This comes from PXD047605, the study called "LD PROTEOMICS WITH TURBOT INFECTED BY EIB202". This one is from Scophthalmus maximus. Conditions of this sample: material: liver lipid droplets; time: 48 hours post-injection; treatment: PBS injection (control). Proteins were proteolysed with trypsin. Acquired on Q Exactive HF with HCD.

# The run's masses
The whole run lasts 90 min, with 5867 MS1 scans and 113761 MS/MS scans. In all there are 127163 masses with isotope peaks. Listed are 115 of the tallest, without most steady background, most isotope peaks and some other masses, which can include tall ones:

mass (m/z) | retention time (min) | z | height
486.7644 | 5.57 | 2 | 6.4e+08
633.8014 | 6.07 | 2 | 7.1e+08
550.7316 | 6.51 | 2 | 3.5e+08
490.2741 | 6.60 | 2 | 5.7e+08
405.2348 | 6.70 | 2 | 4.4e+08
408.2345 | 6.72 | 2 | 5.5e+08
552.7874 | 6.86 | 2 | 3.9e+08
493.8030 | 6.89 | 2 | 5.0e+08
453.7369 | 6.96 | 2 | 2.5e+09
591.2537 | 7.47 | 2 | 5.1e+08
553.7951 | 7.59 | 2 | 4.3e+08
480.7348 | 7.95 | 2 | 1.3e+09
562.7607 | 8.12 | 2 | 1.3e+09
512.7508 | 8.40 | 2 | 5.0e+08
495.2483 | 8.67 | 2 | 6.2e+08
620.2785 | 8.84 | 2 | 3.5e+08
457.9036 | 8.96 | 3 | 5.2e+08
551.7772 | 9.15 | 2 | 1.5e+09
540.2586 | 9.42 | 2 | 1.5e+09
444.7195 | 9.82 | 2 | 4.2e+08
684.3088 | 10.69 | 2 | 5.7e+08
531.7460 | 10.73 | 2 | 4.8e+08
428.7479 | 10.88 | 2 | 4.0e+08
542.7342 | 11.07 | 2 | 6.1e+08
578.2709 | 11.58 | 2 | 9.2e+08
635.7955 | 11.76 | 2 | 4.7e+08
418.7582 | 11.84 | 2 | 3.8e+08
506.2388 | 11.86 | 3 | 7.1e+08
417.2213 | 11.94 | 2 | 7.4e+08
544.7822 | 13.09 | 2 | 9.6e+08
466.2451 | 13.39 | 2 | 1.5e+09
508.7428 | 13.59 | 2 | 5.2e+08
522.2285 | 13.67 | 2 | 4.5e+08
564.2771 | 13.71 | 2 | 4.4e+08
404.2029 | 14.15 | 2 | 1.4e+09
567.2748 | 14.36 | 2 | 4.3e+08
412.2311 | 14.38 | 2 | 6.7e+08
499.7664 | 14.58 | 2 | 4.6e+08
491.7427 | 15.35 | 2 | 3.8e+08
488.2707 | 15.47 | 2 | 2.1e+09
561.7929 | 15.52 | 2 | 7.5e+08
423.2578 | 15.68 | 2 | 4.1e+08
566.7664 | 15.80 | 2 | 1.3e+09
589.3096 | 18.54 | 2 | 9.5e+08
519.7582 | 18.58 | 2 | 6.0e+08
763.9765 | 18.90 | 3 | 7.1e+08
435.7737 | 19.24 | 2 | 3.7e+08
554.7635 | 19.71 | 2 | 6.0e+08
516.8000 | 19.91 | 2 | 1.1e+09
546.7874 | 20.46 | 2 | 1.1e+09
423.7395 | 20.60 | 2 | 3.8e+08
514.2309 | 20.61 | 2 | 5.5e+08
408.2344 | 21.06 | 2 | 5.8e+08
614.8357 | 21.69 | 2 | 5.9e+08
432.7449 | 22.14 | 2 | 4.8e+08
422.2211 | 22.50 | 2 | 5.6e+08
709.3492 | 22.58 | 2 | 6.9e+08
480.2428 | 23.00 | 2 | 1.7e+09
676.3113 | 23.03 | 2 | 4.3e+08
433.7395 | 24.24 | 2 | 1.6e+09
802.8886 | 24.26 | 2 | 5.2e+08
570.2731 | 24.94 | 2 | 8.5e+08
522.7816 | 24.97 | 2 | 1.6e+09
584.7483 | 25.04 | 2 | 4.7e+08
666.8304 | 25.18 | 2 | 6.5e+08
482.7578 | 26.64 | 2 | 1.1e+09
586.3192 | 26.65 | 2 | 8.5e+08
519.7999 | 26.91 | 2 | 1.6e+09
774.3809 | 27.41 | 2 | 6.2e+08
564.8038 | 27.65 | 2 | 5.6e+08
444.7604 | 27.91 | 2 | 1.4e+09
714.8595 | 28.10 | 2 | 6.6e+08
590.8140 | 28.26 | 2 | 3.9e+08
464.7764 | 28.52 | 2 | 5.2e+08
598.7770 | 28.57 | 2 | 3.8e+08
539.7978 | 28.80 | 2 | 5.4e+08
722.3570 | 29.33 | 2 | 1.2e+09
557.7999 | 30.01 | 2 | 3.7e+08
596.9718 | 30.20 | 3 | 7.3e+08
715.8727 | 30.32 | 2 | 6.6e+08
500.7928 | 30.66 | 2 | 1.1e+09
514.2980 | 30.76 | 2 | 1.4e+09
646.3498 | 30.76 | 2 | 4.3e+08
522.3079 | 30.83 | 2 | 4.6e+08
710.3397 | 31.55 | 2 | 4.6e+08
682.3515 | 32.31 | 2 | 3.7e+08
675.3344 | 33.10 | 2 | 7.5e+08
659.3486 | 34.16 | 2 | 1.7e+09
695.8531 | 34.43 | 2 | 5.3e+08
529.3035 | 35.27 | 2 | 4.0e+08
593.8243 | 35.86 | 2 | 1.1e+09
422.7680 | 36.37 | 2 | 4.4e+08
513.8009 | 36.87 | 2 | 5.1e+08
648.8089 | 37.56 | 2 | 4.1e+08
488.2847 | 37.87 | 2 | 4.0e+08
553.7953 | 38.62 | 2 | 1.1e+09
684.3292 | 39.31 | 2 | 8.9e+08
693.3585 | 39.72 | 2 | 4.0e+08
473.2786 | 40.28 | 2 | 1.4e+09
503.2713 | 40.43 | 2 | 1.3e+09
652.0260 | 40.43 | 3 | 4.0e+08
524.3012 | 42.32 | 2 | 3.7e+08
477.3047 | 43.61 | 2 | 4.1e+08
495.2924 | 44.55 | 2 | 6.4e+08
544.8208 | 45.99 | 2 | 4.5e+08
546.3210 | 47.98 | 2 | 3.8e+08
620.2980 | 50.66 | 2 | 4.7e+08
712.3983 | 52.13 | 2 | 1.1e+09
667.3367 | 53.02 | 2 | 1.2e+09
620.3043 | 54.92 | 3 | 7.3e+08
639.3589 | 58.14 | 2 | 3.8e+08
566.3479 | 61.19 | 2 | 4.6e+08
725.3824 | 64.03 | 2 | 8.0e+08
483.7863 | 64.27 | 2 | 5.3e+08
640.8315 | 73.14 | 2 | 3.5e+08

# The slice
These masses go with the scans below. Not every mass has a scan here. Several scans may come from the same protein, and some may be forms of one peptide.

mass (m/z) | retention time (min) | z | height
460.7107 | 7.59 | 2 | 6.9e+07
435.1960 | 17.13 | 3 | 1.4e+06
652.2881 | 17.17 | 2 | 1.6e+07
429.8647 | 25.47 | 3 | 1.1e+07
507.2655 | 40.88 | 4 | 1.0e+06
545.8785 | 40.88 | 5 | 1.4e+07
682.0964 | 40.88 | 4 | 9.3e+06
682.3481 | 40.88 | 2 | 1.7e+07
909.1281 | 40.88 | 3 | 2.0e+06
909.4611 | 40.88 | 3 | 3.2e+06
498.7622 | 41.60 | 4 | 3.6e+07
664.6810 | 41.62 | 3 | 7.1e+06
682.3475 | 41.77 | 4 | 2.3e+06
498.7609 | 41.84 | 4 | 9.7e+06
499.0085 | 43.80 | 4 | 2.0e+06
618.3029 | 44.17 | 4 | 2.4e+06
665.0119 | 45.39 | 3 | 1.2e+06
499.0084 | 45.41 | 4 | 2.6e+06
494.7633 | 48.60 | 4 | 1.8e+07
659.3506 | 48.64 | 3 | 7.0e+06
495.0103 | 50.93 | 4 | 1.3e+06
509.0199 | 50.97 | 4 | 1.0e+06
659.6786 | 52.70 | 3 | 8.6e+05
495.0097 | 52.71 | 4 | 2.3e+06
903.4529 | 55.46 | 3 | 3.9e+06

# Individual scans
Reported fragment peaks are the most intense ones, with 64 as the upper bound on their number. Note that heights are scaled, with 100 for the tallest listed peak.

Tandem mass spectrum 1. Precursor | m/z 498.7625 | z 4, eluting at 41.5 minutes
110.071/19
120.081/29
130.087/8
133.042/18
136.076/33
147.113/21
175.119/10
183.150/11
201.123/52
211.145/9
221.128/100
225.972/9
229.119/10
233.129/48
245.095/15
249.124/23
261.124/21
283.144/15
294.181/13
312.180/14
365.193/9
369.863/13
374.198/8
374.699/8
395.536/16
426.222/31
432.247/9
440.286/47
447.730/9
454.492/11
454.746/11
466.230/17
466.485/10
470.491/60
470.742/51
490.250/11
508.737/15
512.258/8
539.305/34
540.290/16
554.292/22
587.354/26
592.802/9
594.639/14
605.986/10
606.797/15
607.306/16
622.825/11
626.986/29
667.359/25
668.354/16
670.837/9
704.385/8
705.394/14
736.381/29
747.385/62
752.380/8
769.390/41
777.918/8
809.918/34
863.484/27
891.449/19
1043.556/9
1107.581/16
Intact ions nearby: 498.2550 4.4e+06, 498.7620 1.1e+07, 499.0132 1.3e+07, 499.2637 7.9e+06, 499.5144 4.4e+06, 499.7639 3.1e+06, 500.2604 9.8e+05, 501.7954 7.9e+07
Candidates:
#1 IPYFNIHPM(+15.99)PVQLNHR, 99%
Peak labels:
110.071	imm. H
120.081	imm. F
136.076	imm. Y
175.119	y1
183.150	a2
211.145	b2
312.180	y2
365.193	internal-NIH
369.863	y9+++
426.222	y3
432.247	y7++
470.491	y15++++
470.742	y15++++ isotope
512.258	internal-FNIH
539.305	y4
554.292	y9++
594.639	y14+++
622.825	y10++
626.986	y15+++
667.359	y5
704.385	y12-CH4SO++
736.381	y12++
777.918	y13-CH4SO++
809.918	y13++
863.484	y7
891.449	y14++
1107.581	y9

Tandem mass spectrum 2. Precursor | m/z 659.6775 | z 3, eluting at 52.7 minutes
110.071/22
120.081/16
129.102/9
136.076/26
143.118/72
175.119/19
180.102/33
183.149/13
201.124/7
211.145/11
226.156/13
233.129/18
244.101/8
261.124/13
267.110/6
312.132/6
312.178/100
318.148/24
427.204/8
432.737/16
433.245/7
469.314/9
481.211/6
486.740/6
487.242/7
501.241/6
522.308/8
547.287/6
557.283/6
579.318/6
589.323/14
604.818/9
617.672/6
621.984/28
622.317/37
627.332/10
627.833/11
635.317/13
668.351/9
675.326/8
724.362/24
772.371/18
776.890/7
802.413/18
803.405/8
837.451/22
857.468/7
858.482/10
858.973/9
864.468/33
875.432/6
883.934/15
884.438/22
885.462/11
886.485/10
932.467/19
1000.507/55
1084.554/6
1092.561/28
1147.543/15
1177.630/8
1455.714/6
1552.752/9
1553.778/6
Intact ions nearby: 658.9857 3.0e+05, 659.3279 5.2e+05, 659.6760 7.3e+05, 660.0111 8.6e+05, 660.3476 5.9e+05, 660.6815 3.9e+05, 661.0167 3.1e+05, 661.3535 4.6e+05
Relative to scan 1, the neutral mass is about 15.01 Da lighter. Recurring here: that scan's b2, y1 and y2. Moved by the same mass, divided by the ion's charge: scan 1's y9 to 1092.561, y13++ to 802.413, y14++ to 883.934, y15+++ to 621.984.
Candidates:
#1 IPYFNIHPMPVQLN(+0.98)HR, 99%
Peak labels:
110.071	imm. H
120.081	imm. F
136.076	imm. Y
175.119	y1
183.149	a2
211.145	b2
312.178	y2
427.204	y3
432.737	y7++
557.283	b9++
621.984	y15+++
622.317	y15+++ isotope
635.317	b5
668.351	y5
802.413	y13++
857.468	a7
864.468	y7
875.432	y14-NH3++
883.934	y14++
884.438	y14++ isotope
885.462	b7
932.467	y15++
1092.561	y9

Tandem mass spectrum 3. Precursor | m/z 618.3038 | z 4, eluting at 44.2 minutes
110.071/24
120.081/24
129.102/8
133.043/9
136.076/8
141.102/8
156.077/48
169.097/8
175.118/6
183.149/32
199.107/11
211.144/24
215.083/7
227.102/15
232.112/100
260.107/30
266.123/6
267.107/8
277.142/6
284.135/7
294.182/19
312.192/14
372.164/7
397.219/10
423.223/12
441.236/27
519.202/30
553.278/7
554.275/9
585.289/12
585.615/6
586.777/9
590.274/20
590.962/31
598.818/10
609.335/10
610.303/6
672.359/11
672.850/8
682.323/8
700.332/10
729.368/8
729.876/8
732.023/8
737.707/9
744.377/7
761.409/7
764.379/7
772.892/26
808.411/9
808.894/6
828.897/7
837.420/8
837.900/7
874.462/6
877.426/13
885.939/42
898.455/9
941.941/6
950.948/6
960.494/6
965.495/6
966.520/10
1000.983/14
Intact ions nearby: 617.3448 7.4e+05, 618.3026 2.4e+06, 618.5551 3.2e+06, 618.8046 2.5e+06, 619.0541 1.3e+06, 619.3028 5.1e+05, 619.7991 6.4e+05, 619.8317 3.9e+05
Candidates:
#1 C(+57.02)VPLTEPESNFNALHNHLLQH, 99%
Peak labels:
110.071	imm. H
120.081	imm. F
133.043	a1
156.077	y1
183.149	internal-PL-CO
199.107	internal-EP-CO
211.144	internal-PL
227.102	internal-EP
232.112	a2
260.107	b2
266.123	y2-H2O
267.107	y2-NH3
284.135	y2
294.182	internal-PLT-H2O
312.192	internal-PLT
397.219	y3
441.236	internal-PLTE
553.278	b5-H2O
590.962	y15+++
598.818	y10++
672.359	y11++
682.323	b6-H2O
700.332	b6
729.368	y12++
729.876	y12++ isotope
737.707	y19+++
744.377	y6-NH3
761.409	y6
764.379	y13-NH3++
772.892	y13++
828.897	y14-NH3++
837.420	y14++
877.426	y15-NH3++
885.939	y15++
898.455	y7
941.941	y16-NH3++
1000.983	y17++

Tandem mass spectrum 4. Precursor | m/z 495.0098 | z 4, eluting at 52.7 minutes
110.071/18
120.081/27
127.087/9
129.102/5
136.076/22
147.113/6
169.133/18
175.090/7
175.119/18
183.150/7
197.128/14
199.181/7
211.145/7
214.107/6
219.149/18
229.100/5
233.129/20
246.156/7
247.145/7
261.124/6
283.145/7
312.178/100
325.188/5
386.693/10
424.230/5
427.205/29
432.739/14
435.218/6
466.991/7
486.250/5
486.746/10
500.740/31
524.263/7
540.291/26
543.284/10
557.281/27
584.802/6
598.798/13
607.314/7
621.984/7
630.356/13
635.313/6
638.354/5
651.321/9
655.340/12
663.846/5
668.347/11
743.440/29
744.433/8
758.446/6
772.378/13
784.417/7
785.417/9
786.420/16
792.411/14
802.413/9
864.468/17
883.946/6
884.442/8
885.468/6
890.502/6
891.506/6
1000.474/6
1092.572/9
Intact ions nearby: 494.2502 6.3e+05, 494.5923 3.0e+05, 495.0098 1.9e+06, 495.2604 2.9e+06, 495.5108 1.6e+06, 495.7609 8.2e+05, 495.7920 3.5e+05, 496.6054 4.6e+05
Same neutral mass as scan 2, at another charge and at about the same time. Shared peaks include that scan's y3, y5, y7, y7++, y9, y13++, y14++ and y15+++.
Candidates:
#1 IPYFNIHPMPVQLN(+0.98)HR, 98%
Peak labels:
110.071	imm. H
120.081	imm. F
136.076	imm. Y
169.133	internal-PV-CO
175.119	y1
183.150	a2
197.128	internal-PV
211.145	b2
214.107	y3++
229.100	internal-PM
233.129	internal-PY-CO
261.124	internal-PY
312.178	y2
325.188	internal-PVQ
424.230	y7-NH3++
427.205	y3
432.739	y7++
486.250	y12+++
540.291	y4
557.281	b9++
621.984	y15+++
635.313	b5
651.321	y5-NH3
655.340	b11++
668.347	y5
772.378	internal-PYFNIH
802.413	y13++
864.468	y7
883.946	y14++
884.442	y14++ isotope
885.468	b7
1092.572	y9

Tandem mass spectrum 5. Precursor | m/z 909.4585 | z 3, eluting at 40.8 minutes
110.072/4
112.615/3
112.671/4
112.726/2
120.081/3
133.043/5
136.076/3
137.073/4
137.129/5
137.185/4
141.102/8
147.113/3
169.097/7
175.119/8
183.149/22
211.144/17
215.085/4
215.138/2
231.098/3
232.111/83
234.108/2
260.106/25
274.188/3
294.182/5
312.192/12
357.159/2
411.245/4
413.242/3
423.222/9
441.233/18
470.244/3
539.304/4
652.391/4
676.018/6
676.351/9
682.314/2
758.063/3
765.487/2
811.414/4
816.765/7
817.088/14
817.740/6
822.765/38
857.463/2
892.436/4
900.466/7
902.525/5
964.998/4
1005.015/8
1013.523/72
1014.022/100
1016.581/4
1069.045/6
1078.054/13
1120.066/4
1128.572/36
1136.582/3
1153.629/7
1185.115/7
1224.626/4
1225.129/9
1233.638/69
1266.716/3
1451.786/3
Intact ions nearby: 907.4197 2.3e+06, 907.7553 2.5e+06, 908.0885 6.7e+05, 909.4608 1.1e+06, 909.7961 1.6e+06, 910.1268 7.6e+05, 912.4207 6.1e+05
Candidates:
#1 C(+57.02)VPLTEPESNFNALHNHLLQHVR as its M+1 isotope, 99%
Peak labels:
110.072	imm. H
120.081	imm. F
133.043	a1
175.119	y1
183.149	internal-PL-CO
211.144	internal-PL
215.138	internal-LT
231.098	internal-TE
232.111	a2
260.106	b2
274.188	y2
294.182	internal-PLT-H2O
312.192	internal-PLT
357.159	b3
411.245	y3
441.233	internal-PLTE
470.244	b4
539.304	y4
652.391	y5
682.314	b6-H2O
822.765	y21+++
900.466	y15++
902.525	y7
964.998	y16++
1005.015	y17-NH3++
1013.523	y17++
1014.022	y17++ isotope
1016.581	y8
1069.045	y18-H2O++
1078.054	y18++
1120.066	y19-NH3++
1128.572	y19++
1153.629	y9
1185.115	y20++
1224.626	y21-H2O++
1225.129	y21-NH3++
1233.638	y21++
1266.716	y10
1451.786	y12

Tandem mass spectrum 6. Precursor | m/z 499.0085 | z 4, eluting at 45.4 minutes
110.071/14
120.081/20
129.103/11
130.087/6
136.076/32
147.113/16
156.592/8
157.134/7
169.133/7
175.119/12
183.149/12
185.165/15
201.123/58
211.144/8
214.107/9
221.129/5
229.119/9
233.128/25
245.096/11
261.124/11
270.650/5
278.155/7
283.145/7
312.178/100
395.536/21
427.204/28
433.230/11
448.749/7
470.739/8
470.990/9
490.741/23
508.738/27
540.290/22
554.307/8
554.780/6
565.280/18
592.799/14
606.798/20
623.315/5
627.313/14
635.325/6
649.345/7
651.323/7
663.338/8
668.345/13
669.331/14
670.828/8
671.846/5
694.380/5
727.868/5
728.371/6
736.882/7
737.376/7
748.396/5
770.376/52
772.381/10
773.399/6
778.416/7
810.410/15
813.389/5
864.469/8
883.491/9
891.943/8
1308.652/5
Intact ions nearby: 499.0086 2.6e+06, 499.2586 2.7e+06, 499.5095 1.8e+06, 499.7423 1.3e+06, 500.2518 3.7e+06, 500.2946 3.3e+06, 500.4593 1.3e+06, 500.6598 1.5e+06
Compared with scan 1, the neutral mass is about 0.98 Da heavier. Shared peaks include scan 1's b2, y1 and y2. Moved by the same mass, divided by the ion's charge: that scan's y3 to 427.204, y4 to 540.290, y5 to 668.345, y7 to 864.469, y9++ to 554.780.
Candidates:
#1 IPYFNIHPM(+15.99)PVQLN(+0.98)HR, 95%
Peak labels:
110.071	imm. H
120.081	imm. F
136.076	imm. Y
156.592	y2++
175.119	y1
183.149	a2
201.123	internal-LN(+0.98)-CO
211.144	b2
214.107	y3++
229.119	internal-LN(+0.98)
233.128	internal-PY-CO
245.096	internal-PM(+15.99)
261.124	internal-PY
270.650	y4++
312.178	y2
427.204	y3
470.739	y15++++
470.990	y15++++ isotope
540.290	y4
554.780	y9++
565.280	b9++
623.315	y10++
627.313	y15+++
635.325	b5
651.323	y5-NH3
663.338	b11++
668.345	y5
728.371	y12-NH3++
736.882	y12++
748.396	b6
772.381	internal-PYFNIH
810.410	y13++
864.469	y7
891.943	y14++
1308.652	b11-NH3

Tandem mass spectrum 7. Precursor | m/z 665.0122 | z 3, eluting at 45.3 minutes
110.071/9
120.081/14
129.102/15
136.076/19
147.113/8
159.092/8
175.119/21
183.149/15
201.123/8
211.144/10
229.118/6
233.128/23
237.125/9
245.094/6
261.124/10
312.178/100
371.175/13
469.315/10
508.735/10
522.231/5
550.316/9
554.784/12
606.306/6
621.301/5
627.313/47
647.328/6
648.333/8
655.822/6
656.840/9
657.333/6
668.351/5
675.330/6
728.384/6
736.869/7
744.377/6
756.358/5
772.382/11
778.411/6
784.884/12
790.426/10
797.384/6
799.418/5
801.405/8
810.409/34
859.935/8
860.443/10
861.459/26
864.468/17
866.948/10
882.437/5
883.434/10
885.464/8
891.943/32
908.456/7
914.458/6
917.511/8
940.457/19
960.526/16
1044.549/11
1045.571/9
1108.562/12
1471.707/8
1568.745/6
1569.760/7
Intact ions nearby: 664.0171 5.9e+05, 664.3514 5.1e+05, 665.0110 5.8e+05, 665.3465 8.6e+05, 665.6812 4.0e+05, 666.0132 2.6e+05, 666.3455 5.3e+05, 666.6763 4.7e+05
Same neutral mass as scan 6, in a different charge state and at about the same time. Recurring here: scan 6's y2, y5, y7, y9++, y12++, y13++, y14++ and y15+++.
Candidates:
#1 IPYFNIHPM(+15.99)PVQLN(+0.98)HR, 98%
Peak labels:
110.071	imm. H
120.081	imm. F
136.076	imm. Y
175.119	y1
183.149	a2
201.123	internal-LN(+0.98)-CO
211.144	b2
229.118	internal-LN(+0.98)
233.128	internal-PY-CO
245.094	internal-PM(+15.99)
261.124	internal-PY
312.178	y2
554.784	y9++
627.313	y15+++
668.351	y5
736.869	y12++
772.382	internal-PYFNIH
778.411	y13-CH4SO++
810.409	y13++
864.468	y7
883.434	y14-NH3++
885.464	b7
891.943	y14++
940.457	y15++
1108.562	y9

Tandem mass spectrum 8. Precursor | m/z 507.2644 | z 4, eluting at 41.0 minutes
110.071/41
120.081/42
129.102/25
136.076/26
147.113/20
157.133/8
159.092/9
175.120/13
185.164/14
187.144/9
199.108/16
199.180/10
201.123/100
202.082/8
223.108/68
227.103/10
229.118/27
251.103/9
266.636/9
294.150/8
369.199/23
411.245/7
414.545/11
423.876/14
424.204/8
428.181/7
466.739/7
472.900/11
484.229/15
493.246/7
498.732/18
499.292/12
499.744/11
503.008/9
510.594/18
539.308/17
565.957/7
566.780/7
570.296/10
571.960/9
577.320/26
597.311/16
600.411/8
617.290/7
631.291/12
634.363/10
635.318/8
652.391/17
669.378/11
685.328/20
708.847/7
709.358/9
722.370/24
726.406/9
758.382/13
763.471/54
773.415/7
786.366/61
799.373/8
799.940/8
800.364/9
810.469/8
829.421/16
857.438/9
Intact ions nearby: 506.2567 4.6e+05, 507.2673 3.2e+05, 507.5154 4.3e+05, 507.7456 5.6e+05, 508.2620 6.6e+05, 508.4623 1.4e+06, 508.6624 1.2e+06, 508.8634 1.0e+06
Candidates:
#1 PESNFNALHNHLLQHVR, 99%
Peak labels:
110.071	imm. H
120.081	imm. F
175.120	y1
199.108	a2
227.103	b2
411.245	y3
428.181	b4
503.008	prec-NH3++++
539.308	y4
577.320	y9++
631.291	b11++
652.391	y5
669.378	y11++
726.406	y12++
799.940	y13++

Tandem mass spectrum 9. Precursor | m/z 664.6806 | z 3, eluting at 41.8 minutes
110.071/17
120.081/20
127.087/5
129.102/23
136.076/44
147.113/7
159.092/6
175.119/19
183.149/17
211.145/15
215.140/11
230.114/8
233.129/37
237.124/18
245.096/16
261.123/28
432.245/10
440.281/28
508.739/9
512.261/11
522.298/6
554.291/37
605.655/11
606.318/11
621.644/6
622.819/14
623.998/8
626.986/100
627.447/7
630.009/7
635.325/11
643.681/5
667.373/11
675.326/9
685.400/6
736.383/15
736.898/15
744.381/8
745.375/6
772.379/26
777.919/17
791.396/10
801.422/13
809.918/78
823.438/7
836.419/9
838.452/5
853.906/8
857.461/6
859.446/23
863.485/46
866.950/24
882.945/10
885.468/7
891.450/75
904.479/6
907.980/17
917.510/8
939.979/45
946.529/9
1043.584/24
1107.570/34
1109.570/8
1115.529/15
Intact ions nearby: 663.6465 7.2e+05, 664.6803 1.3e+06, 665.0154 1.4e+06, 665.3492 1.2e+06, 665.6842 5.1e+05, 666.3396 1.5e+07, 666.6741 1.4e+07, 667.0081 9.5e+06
Same neutral mass as scan 1, in a different charge state and at about the same time. Recurring here: that scan's y7++, y9, y9++, y10++, y12++, y13++, y14++ and y15+++.
Candidates:
#1 IPYFNIHPM(+15.99)PVQLNHR, 99%
Peak labels:
110.071	imm. H
120.081	imm. F
136.076	imm. Y
175.119	y1
183.149	a2
211.145	b2
233.129	internal-PY-CO
245.096	internal-PM(+15.99)
261.123	internal-PY
432.245	y7++
512.261	internal-FNIH
554.291	y9++
622.819	y10++
626.986	y15+++
635.325	b5
736.383	y12++
772.379	internal-PYFNIH
777.919	y13-CH4SO++
809.918	y13++
859.446	y14-CH4SO++
863.485	y7
885.468	b7
891.450	y14++
907.980	y15-CH4SO++
939.979	y15++
946.529	y8-CH4SO
1107.570	y9

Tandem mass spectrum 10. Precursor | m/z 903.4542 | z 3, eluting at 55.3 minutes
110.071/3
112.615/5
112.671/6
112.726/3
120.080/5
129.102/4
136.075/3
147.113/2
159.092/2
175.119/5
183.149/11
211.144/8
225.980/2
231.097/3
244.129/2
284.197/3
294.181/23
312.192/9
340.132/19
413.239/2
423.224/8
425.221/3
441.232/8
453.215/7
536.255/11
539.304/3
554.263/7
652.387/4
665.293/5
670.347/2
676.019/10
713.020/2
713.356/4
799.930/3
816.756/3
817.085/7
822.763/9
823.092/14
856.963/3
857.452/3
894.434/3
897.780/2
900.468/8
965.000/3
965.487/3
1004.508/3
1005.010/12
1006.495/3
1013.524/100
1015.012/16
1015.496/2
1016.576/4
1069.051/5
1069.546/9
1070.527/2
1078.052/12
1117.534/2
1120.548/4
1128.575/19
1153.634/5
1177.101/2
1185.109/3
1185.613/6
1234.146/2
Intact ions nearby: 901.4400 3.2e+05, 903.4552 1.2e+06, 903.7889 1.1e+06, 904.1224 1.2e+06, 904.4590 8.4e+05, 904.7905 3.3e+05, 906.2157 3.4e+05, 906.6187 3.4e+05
Compared with scan 8, the neutral mass is about 682.31 Da heavier. Shared peaks include scan 8's y1, y4, y5 and y13++.
Candidates:
#1 C(+39.99)VPLTEPESNFNALHNHLLQHVR, 70%
Peak labels:
110.071	imm. H
120.080	imm. F
175.119	y1
183.149	internal-PL-CO
211.144	internal-PL
231.097	internal-TE
294.181	internal-PLT-H2O
312.192	internal-PLT
340.132	b3
425.221	a4
441.232	internal-PLTE
453.215	b4
536.255	b5-H2O
539.304	y4
554.263	b5
652.387	y5
665.293	b6-H2O
799.930	y13++
822.763	y21+++
823.092	y21+++ isotope
856.963	y14++
897.780	prec-NH3+++
900.468	y15++
965.000	y16++
1004.508	y17-H2O++
1005.010	y17-NH3++
1013.524	y17++
1016.576	y8
1069.051	y18-H2O++
1069.546	y18-NH3++
1078.052	y18++
1128.575	y19++
1153.634	y9
1185.109	y20++
1185.613	y20++ isotope

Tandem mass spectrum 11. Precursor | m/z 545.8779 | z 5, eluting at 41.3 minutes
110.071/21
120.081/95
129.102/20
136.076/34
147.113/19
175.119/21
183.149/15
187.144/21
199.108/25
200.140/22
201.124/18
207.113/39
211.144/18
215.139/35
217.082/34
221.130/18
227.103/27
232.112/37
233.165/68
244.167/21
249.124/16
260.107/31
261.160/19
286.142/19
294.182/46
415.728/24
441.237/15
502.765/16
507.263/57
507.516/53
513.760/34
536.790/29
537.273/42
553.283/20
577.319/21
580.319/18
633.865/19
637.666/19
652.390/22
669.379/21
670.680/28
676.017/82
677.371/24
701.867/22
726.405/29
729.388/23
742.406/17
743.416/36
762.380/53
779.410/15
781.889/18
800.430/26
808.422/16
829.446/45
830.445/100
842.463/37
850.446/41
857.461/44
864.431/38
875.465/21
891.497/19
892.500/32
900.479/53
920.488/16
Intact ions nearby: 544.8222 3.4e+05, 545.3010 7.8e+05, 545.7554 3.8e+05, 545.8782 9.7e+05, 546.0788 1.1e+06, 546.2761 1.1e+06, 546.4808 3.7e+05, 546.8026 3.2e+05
Relative to scan 3, the neutral mass is about 255.17 Da heavier. Shared peaks include that scan's b2. Shifted by that mass, divided by the ion's charge: that scan's y3 to 652.390 (y5 here), y10++ to 726.405 (y12++ here), y13++ to 900.479 (y15++ here), y15+++ to 676.017 (y17+++ here).
Candidates:
#1 C(+57.02)VPLTEPESNFNALHNHLLQHVR, 90%
Peak labels:
110.071	imm. H
120.081	imm. F
175.119	y1
232.112	a2
260.107	b2
441.237	internal-PLTE
553.283	b5-H2O
577.319	y9++
633.865	y10++
652.390	y5
669.379	y11++
676.017	y17+++
726.405	y12++
900.479	y15++

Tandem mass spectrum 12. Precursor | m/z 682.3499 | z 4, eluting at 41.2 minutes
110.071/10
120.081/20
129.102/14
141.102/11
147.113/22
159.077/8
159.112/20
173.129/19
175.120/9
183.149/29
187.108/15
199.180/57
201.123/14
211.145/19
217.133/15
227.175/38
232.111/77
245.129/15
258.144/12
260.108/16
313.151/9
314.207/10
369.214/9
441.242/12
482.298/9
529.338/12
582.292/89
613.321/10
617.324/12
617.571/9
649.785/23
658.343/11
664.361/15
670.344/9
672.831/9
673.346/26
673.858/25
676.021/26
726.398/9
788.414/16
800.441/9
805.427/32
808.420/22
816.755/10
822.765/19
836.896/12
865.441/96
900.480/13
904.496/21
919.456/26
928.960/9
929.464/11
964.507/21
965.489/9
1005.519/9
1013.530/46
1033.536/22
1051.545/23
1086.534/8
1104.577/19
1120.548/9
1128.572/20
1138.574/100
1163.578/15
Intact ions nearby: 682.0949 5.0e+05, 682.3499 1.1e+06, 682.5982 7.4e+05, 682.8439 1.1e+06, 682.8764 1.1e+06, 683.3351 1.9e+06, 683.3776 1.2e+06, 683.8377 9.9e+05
Candidates:
#1 C(+57.02)VPLTEPESNFNALHNHLLQHVR as its M+1 isotope, 60%
Peak labels:
110.071	imm. H
120.081	imm. F
175.120	y1
232.111	a2
260.108	b2
617.324	y21++++
617.571	y21++++ isotope
676.021	y17+++
822.765	y21+++
900.480	y15++
1013.530	y17++
1128.572	y19++

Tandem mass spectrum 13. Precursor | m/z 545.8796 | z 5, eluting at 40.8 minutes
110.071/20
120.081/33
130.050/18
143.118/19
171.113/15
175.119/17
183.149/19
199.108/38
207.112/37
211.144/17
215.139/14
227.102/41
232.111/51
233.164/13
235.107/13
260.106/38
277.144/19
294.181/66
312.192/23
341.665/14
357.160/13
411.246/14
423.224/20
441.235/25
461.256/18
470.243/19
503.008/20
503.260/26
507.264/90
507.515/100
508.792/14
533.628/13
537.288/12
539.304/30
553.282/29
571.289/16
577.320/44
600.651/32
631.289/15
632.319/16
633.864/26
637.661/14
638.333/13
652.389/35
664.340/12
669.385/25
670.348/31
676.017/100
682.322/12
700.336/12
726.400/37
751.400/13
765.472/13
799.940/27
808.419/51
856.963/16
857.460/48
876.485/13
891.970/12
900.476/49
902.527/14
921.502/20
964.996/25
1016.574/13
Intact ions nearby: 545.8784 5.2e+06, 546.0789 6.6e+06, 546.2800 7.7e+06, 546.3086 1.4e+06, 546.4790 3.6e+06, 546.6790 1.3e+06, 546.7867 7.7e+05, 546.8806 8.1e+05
The same precursor as scan 11 and at about the same time. Recurring here: that scan's y1, y5, y9++, y10++, y11++, y12++, y15++ and y17+++.
Candidates:
#1 C(+57.02)VPLTEPESNFNALHNHLLQHVR, 99%
Peak labels:
110.071	imm. H
120.081	imm. F
175.119	y1
183.149	internal-PL-CO
199.108	internal-EP-CO
211.144	internal-PL
215.139	internal-LT
227.102	internal-EP
232.111	a2
260.106	b2
294.181	internal-PLT-H2O
312.192	internal-PLT
357.160	b3
411.246	y3
441.235	internal-PLTE
470.243	b4
508.792	y8++
533.628	y13+++
539.304	y4
553.282	b5-H2O
571.289	b5
577.320	y9++
600.651	y15+++
633.864	y10++
652.389	y5
669.385	y11++
676.017	y17+++
682.322	b6-H2O
700.336	b6
726.400	y12++
765.472	y6
799.940	y13++
856.963	y14++
891.970	y15-NH3++
900.476	y15++
902.527	y7
964.996	y16++
1016.574	y8

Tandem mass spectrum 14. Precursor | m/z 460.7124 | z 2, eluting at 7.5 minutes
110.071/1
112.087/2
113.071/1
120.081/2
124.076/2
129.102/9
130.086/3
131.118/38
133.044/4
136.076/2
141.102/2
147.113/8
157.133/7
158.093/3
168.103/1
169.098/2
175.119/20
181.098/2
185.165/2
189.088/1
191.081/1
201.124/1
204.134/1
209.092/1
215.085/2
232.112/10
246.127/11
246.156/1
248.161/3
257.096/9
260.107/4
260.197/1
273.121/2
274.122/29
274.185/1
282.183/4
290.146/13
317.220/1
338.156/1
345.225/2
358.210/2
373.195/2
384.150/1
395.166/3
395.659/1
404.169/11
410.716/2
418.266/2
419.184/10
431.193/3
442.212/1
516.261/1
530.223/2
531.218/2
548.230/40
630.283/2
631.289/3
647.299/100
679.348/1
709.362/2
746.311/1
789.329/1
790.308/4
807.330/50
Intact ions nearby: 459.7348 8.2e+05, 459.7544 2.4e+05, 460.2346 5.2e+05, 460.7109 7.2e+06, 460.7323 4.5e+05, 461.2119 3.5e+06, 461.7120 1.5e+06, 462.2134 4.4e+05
Candidates:
#1 LC(+57.02)VEEDR, 99%
Peak labels:
112.087	imm. R-NH3
133.044	imm. C(cam)
158.093	y1-NH3
175.119	y1
232.112	internal-C(+57.02)V-CO
246.127	a2
260.107	internal-C(+57.02)V
273.121	y2-NH3
274.122	b2
290.146	y2
395.166	y6-H2O++
395.659	y6-NH3++
404.169	y6++
419.184	y3
530.223	y4-H2O
548.230	y4
647.299	y5
790.308	y6-NH3
807.330	y6

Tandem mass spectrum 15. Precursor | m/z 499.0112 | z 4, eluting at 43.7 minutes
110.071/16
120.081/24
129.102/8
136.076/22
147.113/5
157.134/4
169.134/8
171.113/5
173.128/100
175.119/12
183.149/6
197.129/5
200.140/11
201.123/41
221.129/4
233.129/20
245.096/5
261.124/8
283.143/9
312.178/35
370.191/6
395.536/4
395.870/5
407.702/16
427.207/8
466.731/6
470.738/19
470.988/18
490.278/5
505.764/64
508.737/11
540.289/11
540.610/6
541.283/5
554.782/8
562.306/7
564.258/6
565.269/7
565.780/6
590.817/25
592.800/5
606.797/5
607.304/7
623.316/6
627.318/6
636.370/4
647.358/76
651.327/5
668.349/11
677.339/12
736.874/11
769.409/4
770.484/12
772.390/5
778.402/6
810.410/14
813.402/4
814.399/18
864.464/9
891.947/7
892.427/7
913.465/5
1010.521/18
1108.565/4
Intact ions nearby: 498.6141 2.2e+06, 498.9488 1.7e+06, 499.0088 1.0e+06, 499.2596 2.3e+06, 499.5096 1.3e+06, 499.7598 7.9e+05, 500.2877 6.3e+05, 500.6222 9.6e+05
Same neutral mass as scan 7, at another charge, but 2 min earlier. Shared peaks include that scan's y5, y7, y9, y9++, y12++, y13++, y14++ and y15+++.
Candidates:
#1 IPYFNIHPM(+15.99)PVQLN(+0.98)HR, 95%
Peak labels:
110.071	imm. H
120.081	imm. F
136.076	imm. Y
175.119	y1
183.149	a2
312.178	y2
370.191	y9+++
427.207	y3
470.738	y15++++
470.988	y15++++ isotope
540.289	y4
540.610	y13+++
554.782	y9++
623.316	y10++
627.318	y15+++
651.327	y5-NH3
668.349	y5
736.874	y12++
810.410	y13++
864.464	y7
891.947	y14++
1108.565	y9

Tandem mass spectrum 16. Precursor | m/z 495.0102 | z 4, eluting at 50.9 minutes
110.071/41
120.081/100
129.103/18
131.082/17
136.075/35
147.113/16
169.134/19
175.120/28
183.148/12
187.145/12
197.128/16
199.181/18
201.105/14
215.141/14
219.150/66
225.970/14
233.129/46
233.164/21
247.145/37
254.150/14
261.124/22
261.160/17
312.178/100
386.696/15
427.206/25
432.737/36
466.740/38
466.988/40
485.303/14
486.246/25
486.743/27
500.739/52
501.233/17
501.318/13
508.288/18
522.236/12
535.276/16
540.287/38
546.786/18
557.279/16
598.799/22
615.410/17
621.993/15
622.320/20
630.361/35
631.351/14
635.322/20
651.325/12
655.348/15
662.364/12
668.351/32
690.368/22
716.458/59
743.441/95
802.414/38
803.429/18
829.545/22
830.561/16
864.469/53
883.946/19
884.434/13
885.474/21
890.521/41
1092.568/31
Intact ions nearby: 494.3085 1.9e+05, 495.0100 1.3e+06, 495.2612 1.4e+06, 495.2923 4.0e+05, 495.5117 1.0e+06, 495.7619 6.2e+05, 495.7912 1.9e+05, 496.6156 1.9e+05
Same neutral mass as scan 2, in a different charge state, but 2 min earlier. Shared peaks include scan 2's y3, y5, y7, y7++, y9, y13++, y14++ and y15+++.
Candidates:
#1 IPYFNIHPMPVQLN(+0.98)HR, 99%
Peak labels:
110.071	imm. H
120.081	imm. F
136.075	imm. Y
169.134	internal-PV-CO
175.120	y1
183.148	a2
197.128	internal-PV
233.129	internal-PY-CO
261.124	internal-PY
312.178	y2
427.206	y3
432.737	y7++
466.740	y15++++
466.988	y15++++ isotope
486.246	y12+++
522.236	internal-PYFN
535.276	y13+++
540.287	y4
546.786	y9++
557.279	b9++
621.993	y15+++
635.322	b5
651.325	y5-NH3
655.348	b11++
668.351	y5
802.414	y13++
864.469	y7
883.946	y14++
885.474	b7
1092.568	y9

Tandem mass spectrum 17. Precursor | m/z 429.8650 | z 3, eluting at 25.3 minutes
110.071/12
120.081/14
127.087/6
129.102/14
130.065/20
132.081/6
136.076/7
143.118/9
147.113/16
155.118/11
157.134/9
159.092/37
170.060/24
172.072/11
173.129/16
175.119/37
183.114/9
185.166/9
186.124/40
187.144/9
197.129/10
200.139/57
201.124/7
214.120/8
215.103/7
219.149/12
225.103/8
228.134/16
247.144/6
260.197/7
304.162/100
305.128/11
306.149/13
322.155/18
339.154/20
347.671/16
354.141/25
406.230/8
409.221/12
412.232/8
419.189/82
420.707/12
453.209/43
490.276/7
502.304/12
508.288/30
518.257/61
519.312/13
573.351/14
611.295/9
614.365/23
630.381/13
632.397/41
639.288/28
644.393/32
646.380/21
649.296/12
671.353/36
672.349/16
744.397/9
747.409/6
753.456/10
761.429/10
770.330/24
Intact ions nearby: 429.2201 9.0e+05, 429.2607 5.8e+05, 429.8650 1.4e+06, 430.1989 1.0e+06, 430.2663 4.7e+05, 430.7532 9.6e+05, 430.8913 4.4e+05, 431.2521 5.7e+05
Candidates:
#1 DTHVWMVDER, 99%
Peak labels:
110.071	imm. H
159.092	imm. W
175.119	y1
304.162	y2
354.141	b3
419.189	y3
453.209	b4
518.257	y4
611.295	a5
639.288	b5
649.296	y5
770.330	b6

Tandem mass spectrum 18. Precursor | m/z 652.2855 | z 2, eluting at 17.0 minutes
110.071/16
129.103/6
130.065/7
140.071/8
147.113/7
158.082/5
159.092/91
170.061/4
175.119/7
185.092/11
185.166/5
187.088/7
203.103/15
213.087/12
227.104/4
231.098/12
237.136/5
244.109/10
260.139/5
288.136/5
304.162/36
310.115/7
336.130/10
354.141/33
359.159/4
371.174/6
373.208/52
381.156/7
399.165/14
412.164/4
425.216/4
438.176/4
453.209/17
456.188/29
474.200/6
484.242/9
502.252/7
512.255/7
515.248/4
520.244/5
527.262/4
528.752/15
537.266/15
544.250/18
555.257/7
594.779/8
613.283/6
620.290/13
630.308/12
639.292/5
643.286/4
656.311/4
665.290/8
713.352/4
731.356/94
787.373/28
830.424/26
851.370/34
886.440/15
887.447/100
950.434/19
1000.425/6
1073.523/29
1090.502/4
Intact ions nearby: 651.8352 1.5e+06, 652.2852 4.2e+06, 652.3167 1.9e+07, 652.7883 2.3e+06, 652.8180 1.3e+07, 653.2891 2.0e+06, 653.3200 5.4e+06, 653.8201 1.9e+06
Relative to scan 17, this peptide measures about 15.98 Da heavier. Recurring here: scan 17's b3, b4, b5, y1 and y2. Shifted by that mass: that scan's y5 to 665.290.
Candidates:
#1 DTHVWM(+15.99)VDER, 90%
Peak labels:
110.071	imm. H
159.092	imm. W
175.119	y1
304.162	y2
336.130	b3-H2O
354.141	b3
425.216	a4
453.209	b4
512.255	y8-CH4SO++
544.250	y8++
594.779	y9++
620.290	prec-CH4SO++
639.292	b5
643.286	prec-H2O++
665.290	y5
787.373	y6-CH4SO
851.370	y6
886.440	y7-CH4SO
950.434	y7
1000.425	b8
Apparently also in the isolation window: ETWGVTQEPEK [z=2] - y1 147.113, b2 231.098, y3 373.208, b4 474.200, y4 502.252, y5 630.308, y6 731.356, y7 830.424, y8 887.447, y9 1073.523

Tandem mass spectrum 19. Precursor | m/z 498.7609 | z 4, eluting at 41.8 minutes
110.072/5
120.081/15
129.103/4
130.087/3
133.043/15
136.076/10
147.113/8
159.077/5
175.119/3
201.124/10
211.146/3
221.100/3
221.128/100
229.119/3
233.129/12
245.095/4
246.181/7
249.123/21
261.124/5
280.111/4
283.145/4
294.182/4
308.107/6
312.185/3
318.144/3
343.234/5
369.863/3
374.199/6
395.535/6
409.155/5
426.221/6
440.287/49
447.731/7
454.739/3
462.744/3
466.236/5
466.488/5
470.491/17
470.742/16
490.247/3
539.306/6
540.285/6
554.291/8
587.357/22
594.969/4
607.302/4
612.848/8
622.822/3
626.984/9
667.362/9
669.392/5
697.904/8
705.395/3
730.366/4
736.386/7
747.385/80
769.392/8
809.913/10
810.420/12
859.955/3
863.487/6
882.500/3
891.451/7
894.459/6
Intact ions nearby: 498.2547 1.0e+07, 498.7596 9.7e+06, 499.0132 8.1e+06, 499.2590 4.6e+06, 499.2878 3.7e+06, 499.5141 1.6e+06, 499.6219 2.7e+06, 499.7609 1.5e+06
The same neutral mass as scan 9, at another charge and at about the same time. Shared peaks include scan 9's y1, y7, y9++, y10++, y12++, y13++, y14++ and y15+++.
Candidates:
#1 IPYFNIHPM(+15.99)PVQLNHR, 99%
Peak labels:
110.072	imm. H
120.081	imm. F
136.076	imm. Y
175.119	y1
211.146	b2
369.863	y9+++
426.221	y3
470.491	y15++++
470.742	y15++++ isotope
539.306	y4
540.285	y13+++
554.291	y9++
622.822	y10++
626.984	y15+++
667.362	y5
736.386	y12++
809.913	y13++
810.420	y13++ isotope
863.487	y7
891.451	y14++
Apparently also in the isolation window: TFC(+57.02)FPPVK [z=2] - y1 147.113, y2 246.181, b2 249.123, y3 343.234, b3 409.155, y4 440.287, y5 587.357, y6 747.385, y7 894.459

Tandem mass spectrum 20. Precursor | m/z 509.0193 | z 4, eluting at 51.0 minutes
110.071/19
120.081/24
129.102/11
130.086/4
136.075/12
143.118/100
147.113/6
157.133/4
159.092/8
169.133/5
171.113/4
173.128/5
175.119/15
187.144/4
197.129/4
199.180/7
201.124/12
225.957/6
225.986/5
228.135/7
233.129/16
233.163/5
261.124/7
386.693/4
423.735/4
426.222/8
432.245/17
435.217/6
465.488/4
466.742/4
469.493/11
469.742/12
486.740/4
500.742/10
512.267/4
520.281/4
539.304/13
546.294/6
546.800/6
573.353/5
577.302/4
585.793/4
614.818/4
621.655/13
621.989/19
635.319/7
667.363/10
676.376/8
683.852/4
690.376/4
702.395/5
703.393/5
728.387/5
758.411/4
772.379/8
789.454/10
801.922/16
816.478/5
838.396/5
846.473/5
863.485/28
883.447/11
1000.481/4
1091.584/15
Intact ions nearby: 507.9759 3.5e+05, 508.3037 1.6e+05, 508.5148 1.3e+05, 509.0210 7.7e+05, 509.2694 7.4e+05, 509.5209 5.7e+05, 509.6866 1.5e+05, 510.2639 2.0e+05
Relative to scan 1, this peptide measures about 41.03 Da heavier. The peaks in common include scan 1's y1, y3, y4, y5, y7 and y7++.
Candidates:
#1 (+57.02)-IPYFNIHPMPVQLNHR, 85%
Peak labels:
110.071	imm. H
120.081	imm. F
136.075	imm. Y
143.118	a1
169.133	internal-PV-CO
171.113	b1
175.119	y1
197.129	internal-PV
228.135	internal-NI
233.129	internal-PY-CO
261.124	internal-PY
423.735	y7-NH3++
426.222	y3
432.245	y7++
539.304	y4
546.294	y9++
546.800	y9++ isotope
585.793	b9++
614.818	y10++
621.655	y15+++
621.989	y15+++ isotope
635.319	internal-PYFNI
667.363	y5
683.852	b11++
728.387	y12++
772.379	internal-PYFNIH
801.922	y13++
863.485	y7
883.447	y14++
1091.584	y9

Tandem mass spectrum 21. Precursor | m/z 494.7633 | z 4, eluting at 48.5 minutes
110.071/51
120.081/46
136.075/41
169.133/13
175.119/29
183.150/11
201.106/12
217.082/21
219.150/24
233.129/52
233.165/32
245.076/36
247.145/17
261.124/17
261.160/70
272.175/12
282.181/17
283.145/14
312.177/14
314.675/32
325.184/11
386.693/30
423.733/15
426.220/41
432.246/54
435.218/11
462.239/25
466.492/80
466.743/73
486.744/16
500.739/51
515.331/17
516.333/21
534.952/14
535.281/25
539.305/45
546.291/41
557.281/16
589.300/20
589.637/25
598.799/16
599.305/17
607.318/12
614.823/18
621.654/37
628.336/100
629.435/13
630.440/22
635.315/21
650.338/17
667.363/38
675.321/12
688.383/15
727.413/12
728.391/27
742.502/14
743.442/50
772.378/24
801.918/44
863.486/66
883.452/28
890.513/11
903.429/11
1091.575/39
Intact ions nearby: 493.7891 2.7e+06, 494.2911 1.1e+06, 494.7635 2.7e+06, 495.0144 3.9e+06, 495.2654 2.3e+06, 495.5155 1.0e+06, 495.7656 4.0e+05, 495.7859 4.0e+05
Against scan 20, the neutral mass is about 57.02 Da lighter. The peaks in common include scan 20's y7++, y9, y9++, y10++, y12++, y13++, y14++ and y15+++. Shifted by that mass, divided by the ion's charge: that scan's b9++ to 557.281.
Candidates:
#1 IPYFNIHPMPVQLNHR, 99%
Peak labels:
110.071	imm. H
120.081	imm. F
136.075	imm. Y
175.119	y1
183.150	a2
233.129	internal-PY-CO
261.124	internal-PY
312.177	y2
423.733	y7-NH3++
426.220	y3
432.246	y7++
466.492	y15++++
466.743	y15++++ isotope
534.952	y13+++
539.305	y4
546.291	y9++
557.281	b9++
589.300	y14+++
589.637	y14+++ isotope
614.823	y10++
621.654	y15+++
635.315	b5
650.338	y5-NH3
667.363	y5
728.391	y12++
772.378	internal-PYFNIH
801.918	y13++
863.486	y7
883.452	y14++
1091.575	y9

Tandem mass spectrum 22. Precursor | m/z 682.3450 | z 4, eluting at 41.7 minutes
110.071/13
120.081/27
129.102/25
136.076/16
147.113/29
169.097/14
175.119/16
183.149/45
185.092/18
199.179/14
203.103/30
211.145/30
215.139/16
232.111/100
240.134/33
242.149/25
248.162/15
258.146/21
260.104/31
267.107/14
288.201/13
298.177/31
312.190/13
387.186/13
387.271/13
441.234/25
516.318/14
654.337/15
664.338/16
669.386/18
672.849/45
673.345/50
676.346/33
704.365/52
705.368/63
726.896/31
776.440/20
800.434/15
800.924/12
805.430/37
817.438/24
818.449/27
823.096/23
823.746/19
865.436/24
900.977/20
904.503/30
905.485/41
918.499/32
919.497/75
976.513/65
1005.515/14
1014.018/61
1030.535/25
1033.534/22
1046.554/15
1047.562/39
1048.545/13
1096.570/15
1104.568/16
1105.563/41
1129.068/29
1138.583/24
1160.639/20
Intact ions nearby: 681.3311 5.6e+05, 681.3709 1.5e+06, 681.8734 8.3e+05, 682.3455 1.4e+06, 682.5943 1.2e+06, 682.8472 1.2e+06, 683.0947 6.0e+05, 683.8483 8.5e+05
Compared with scan 13, the neutral mass is about 0.99 Da heavier. Recurring here: that scan's b2, y1 and y11++. Shifted by that mass, divided by the ion's charge: scan 13's y12++ to 726.896, y13++ to 800.434, y15++ to 900.977, y17+++ to 676.346.
Candidates:
#1 C(+57.02)VPLTEPESNFN(+0.98)ALHNHLLQHVR, 50%
Peak labels:
110.071	imm. H
120.081	imm. F
175.119	y1
232.111	a2
260.104	b2
441.234	internal-PLTE
669.386	y11++
676.346	y17+++
726.896	y12++
800.434	y13++
823.096	y21+++
900.977	y15++
1005.515	y17-NH3++
1014.018	y17++
1129.068	y19++

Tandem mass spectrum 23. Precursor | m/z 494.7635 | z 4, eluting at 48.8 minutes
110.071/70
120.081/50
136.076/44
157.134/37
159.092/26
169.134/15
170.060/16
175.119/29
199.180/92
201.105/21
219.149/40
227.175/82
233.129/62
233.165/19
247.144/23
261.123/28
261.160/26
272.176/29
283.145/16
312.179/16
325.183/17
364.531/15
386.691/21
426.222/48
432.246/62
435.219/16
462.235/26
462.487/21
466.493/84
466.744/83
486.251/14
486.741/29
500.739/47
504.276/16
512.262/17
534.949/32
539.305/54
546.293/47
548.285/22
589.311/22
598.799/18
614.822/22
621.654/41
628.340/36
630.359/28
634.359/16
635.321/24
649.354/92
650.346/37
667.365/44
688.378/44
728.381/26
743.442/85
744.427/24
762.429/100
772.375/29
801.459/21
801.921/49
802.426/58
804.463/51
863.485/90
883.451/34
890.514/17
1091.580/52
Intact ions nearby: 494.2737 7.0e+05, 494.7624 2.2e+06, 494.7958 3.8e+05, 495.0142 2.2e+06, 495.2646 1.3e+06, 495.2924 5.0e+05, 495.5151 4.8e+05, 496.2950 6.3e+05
Same precursor as scan 21 and at about the same time. Recurring here: scan 21's y9++, y10++, y12++, y13++, y13+++, y14++, y15+++ and y15++++.
Candidates:
#1 IPYFNIHPMPVQLNHR, 99%
Peak labels:
110.071	imm. H
120.081	imm. F
136.076	imm. Y
175.119	y1
312.179	y2
364.531	y9+++
426.222	y3
432.246	y7++
466.493	y15++++
466.744	y15++++ isotope
512.262	internal-FNIH
534.949	y13+++
539.305	y4
546.293	y9++
614.822	y10++
621.654	y15+++
635.321	b5
667.365	y5
728.381	y12++
772.375	internal-PYFNIH
801.921	y13++
802.426	y13++ isotope
863.485	y7
883.451	y14++
1091.580	y9

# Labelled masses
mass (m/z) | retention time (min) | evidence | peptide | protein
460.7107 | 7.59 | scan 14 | LC(+57.02)VEEDR | h6pd
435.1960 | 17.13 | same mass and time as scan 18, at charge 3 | DTHVWM(+15.99)VDER | h6pd
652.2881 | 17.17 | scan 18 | DTHVWM(+15.99)VDER | h6pd
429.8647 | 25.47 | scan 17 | DTHVWMVDER | h6pd
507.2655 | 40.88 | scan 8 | PESNFNALHNHLLQHVR | h6pd
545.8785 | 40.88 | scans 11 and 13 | C(+57.02)VPLTEPESNFNALHNHLLQHVR | h6pd
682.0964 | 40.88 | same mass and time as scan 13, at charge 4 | C(+57.02)VPLTEPESNFNALHNHLLQHVR | h6pd
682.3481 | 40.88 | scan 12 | C(+57.02)VPLTEPESNFNALHNHLLQHVR as its M+1 isotope (uncertain) | h6pd, if the peptide is right
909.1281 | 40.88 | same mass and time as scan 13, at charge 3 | C(+57.02)VPLTEPESNFNALHNHLLQHVR | h6pd
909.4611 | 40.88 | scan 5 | C(+57.02)VPLTEPESNFNALHNHLLQHVR as its M+1 isotope | h6pd
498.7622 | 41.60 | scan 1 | IPYFNIHPM(+15.99)PVQLNHR | h6pd
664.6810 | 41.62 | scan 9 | IPYFNIHPM(+15.99)PVQLNHR | h6pd
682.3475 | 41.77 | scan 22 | C(+57.02)VPLTEPESNFN(+0.98)ALHNHLLQHVR (uncertain) | h6pd, if the peptide is right
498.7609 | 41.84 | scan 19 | IPYFNIHPM(+15.99)PVQLNHR | h6pd
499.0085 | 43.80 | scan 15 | IPYFNIHPM(+15.99)PVQLN(+0.98)HR | h6pd
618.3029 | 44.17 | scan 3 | C(+57.02)VPLTEPESNFNALHNHLLQH | h6pd
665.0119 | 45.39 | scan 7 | IPYFNIHPM(+15.99)PVQLN(+0.98)HR | h6pd
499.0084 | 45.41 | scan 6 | IPYFNIHPM(+15.99)PVQLN(+0.98)HR | h6pd
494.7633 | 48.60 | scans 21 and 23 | IPYFNIHPMPVQLNHR | h6pd
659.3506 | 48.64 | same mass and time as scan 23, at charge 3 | IPYFNIHPMPVQLNHR | h6pd
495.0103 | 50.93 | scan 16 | IPYFNIHPMPVQLN(+0.98)HR | h6pd
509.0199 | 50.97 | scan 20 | (+57.02)-IPYFNIHPMPVQLNHR | h6pd
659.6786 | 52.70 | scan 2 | IPYFNIHPMPVQLN(+0.98)HR | h6pd
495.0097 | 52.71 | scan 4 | IPYFNIHPMPVQLN(+0.98)HR | h6pd
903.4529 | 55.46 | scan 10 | C(+39.99)VPLTEPESNFNALHNHLLQHVR (uncertain) | h6pd, if the peptide is right

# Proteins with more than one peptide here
- Scans 1, 2, 3, 4, 5, 6, 7, 8, 9, 11, 13, 14, 15, 16, 17, 18, 19, 20, 21 and 23: 6 peptides of Hexose-6-phosphate dehydrogenase (glucose 1-dehydrogenase) (h6pd, A0A2U9BF73). These scans cover residues 613-668 of its 791 residues. Scans 10, 12 and 22 may belong here too.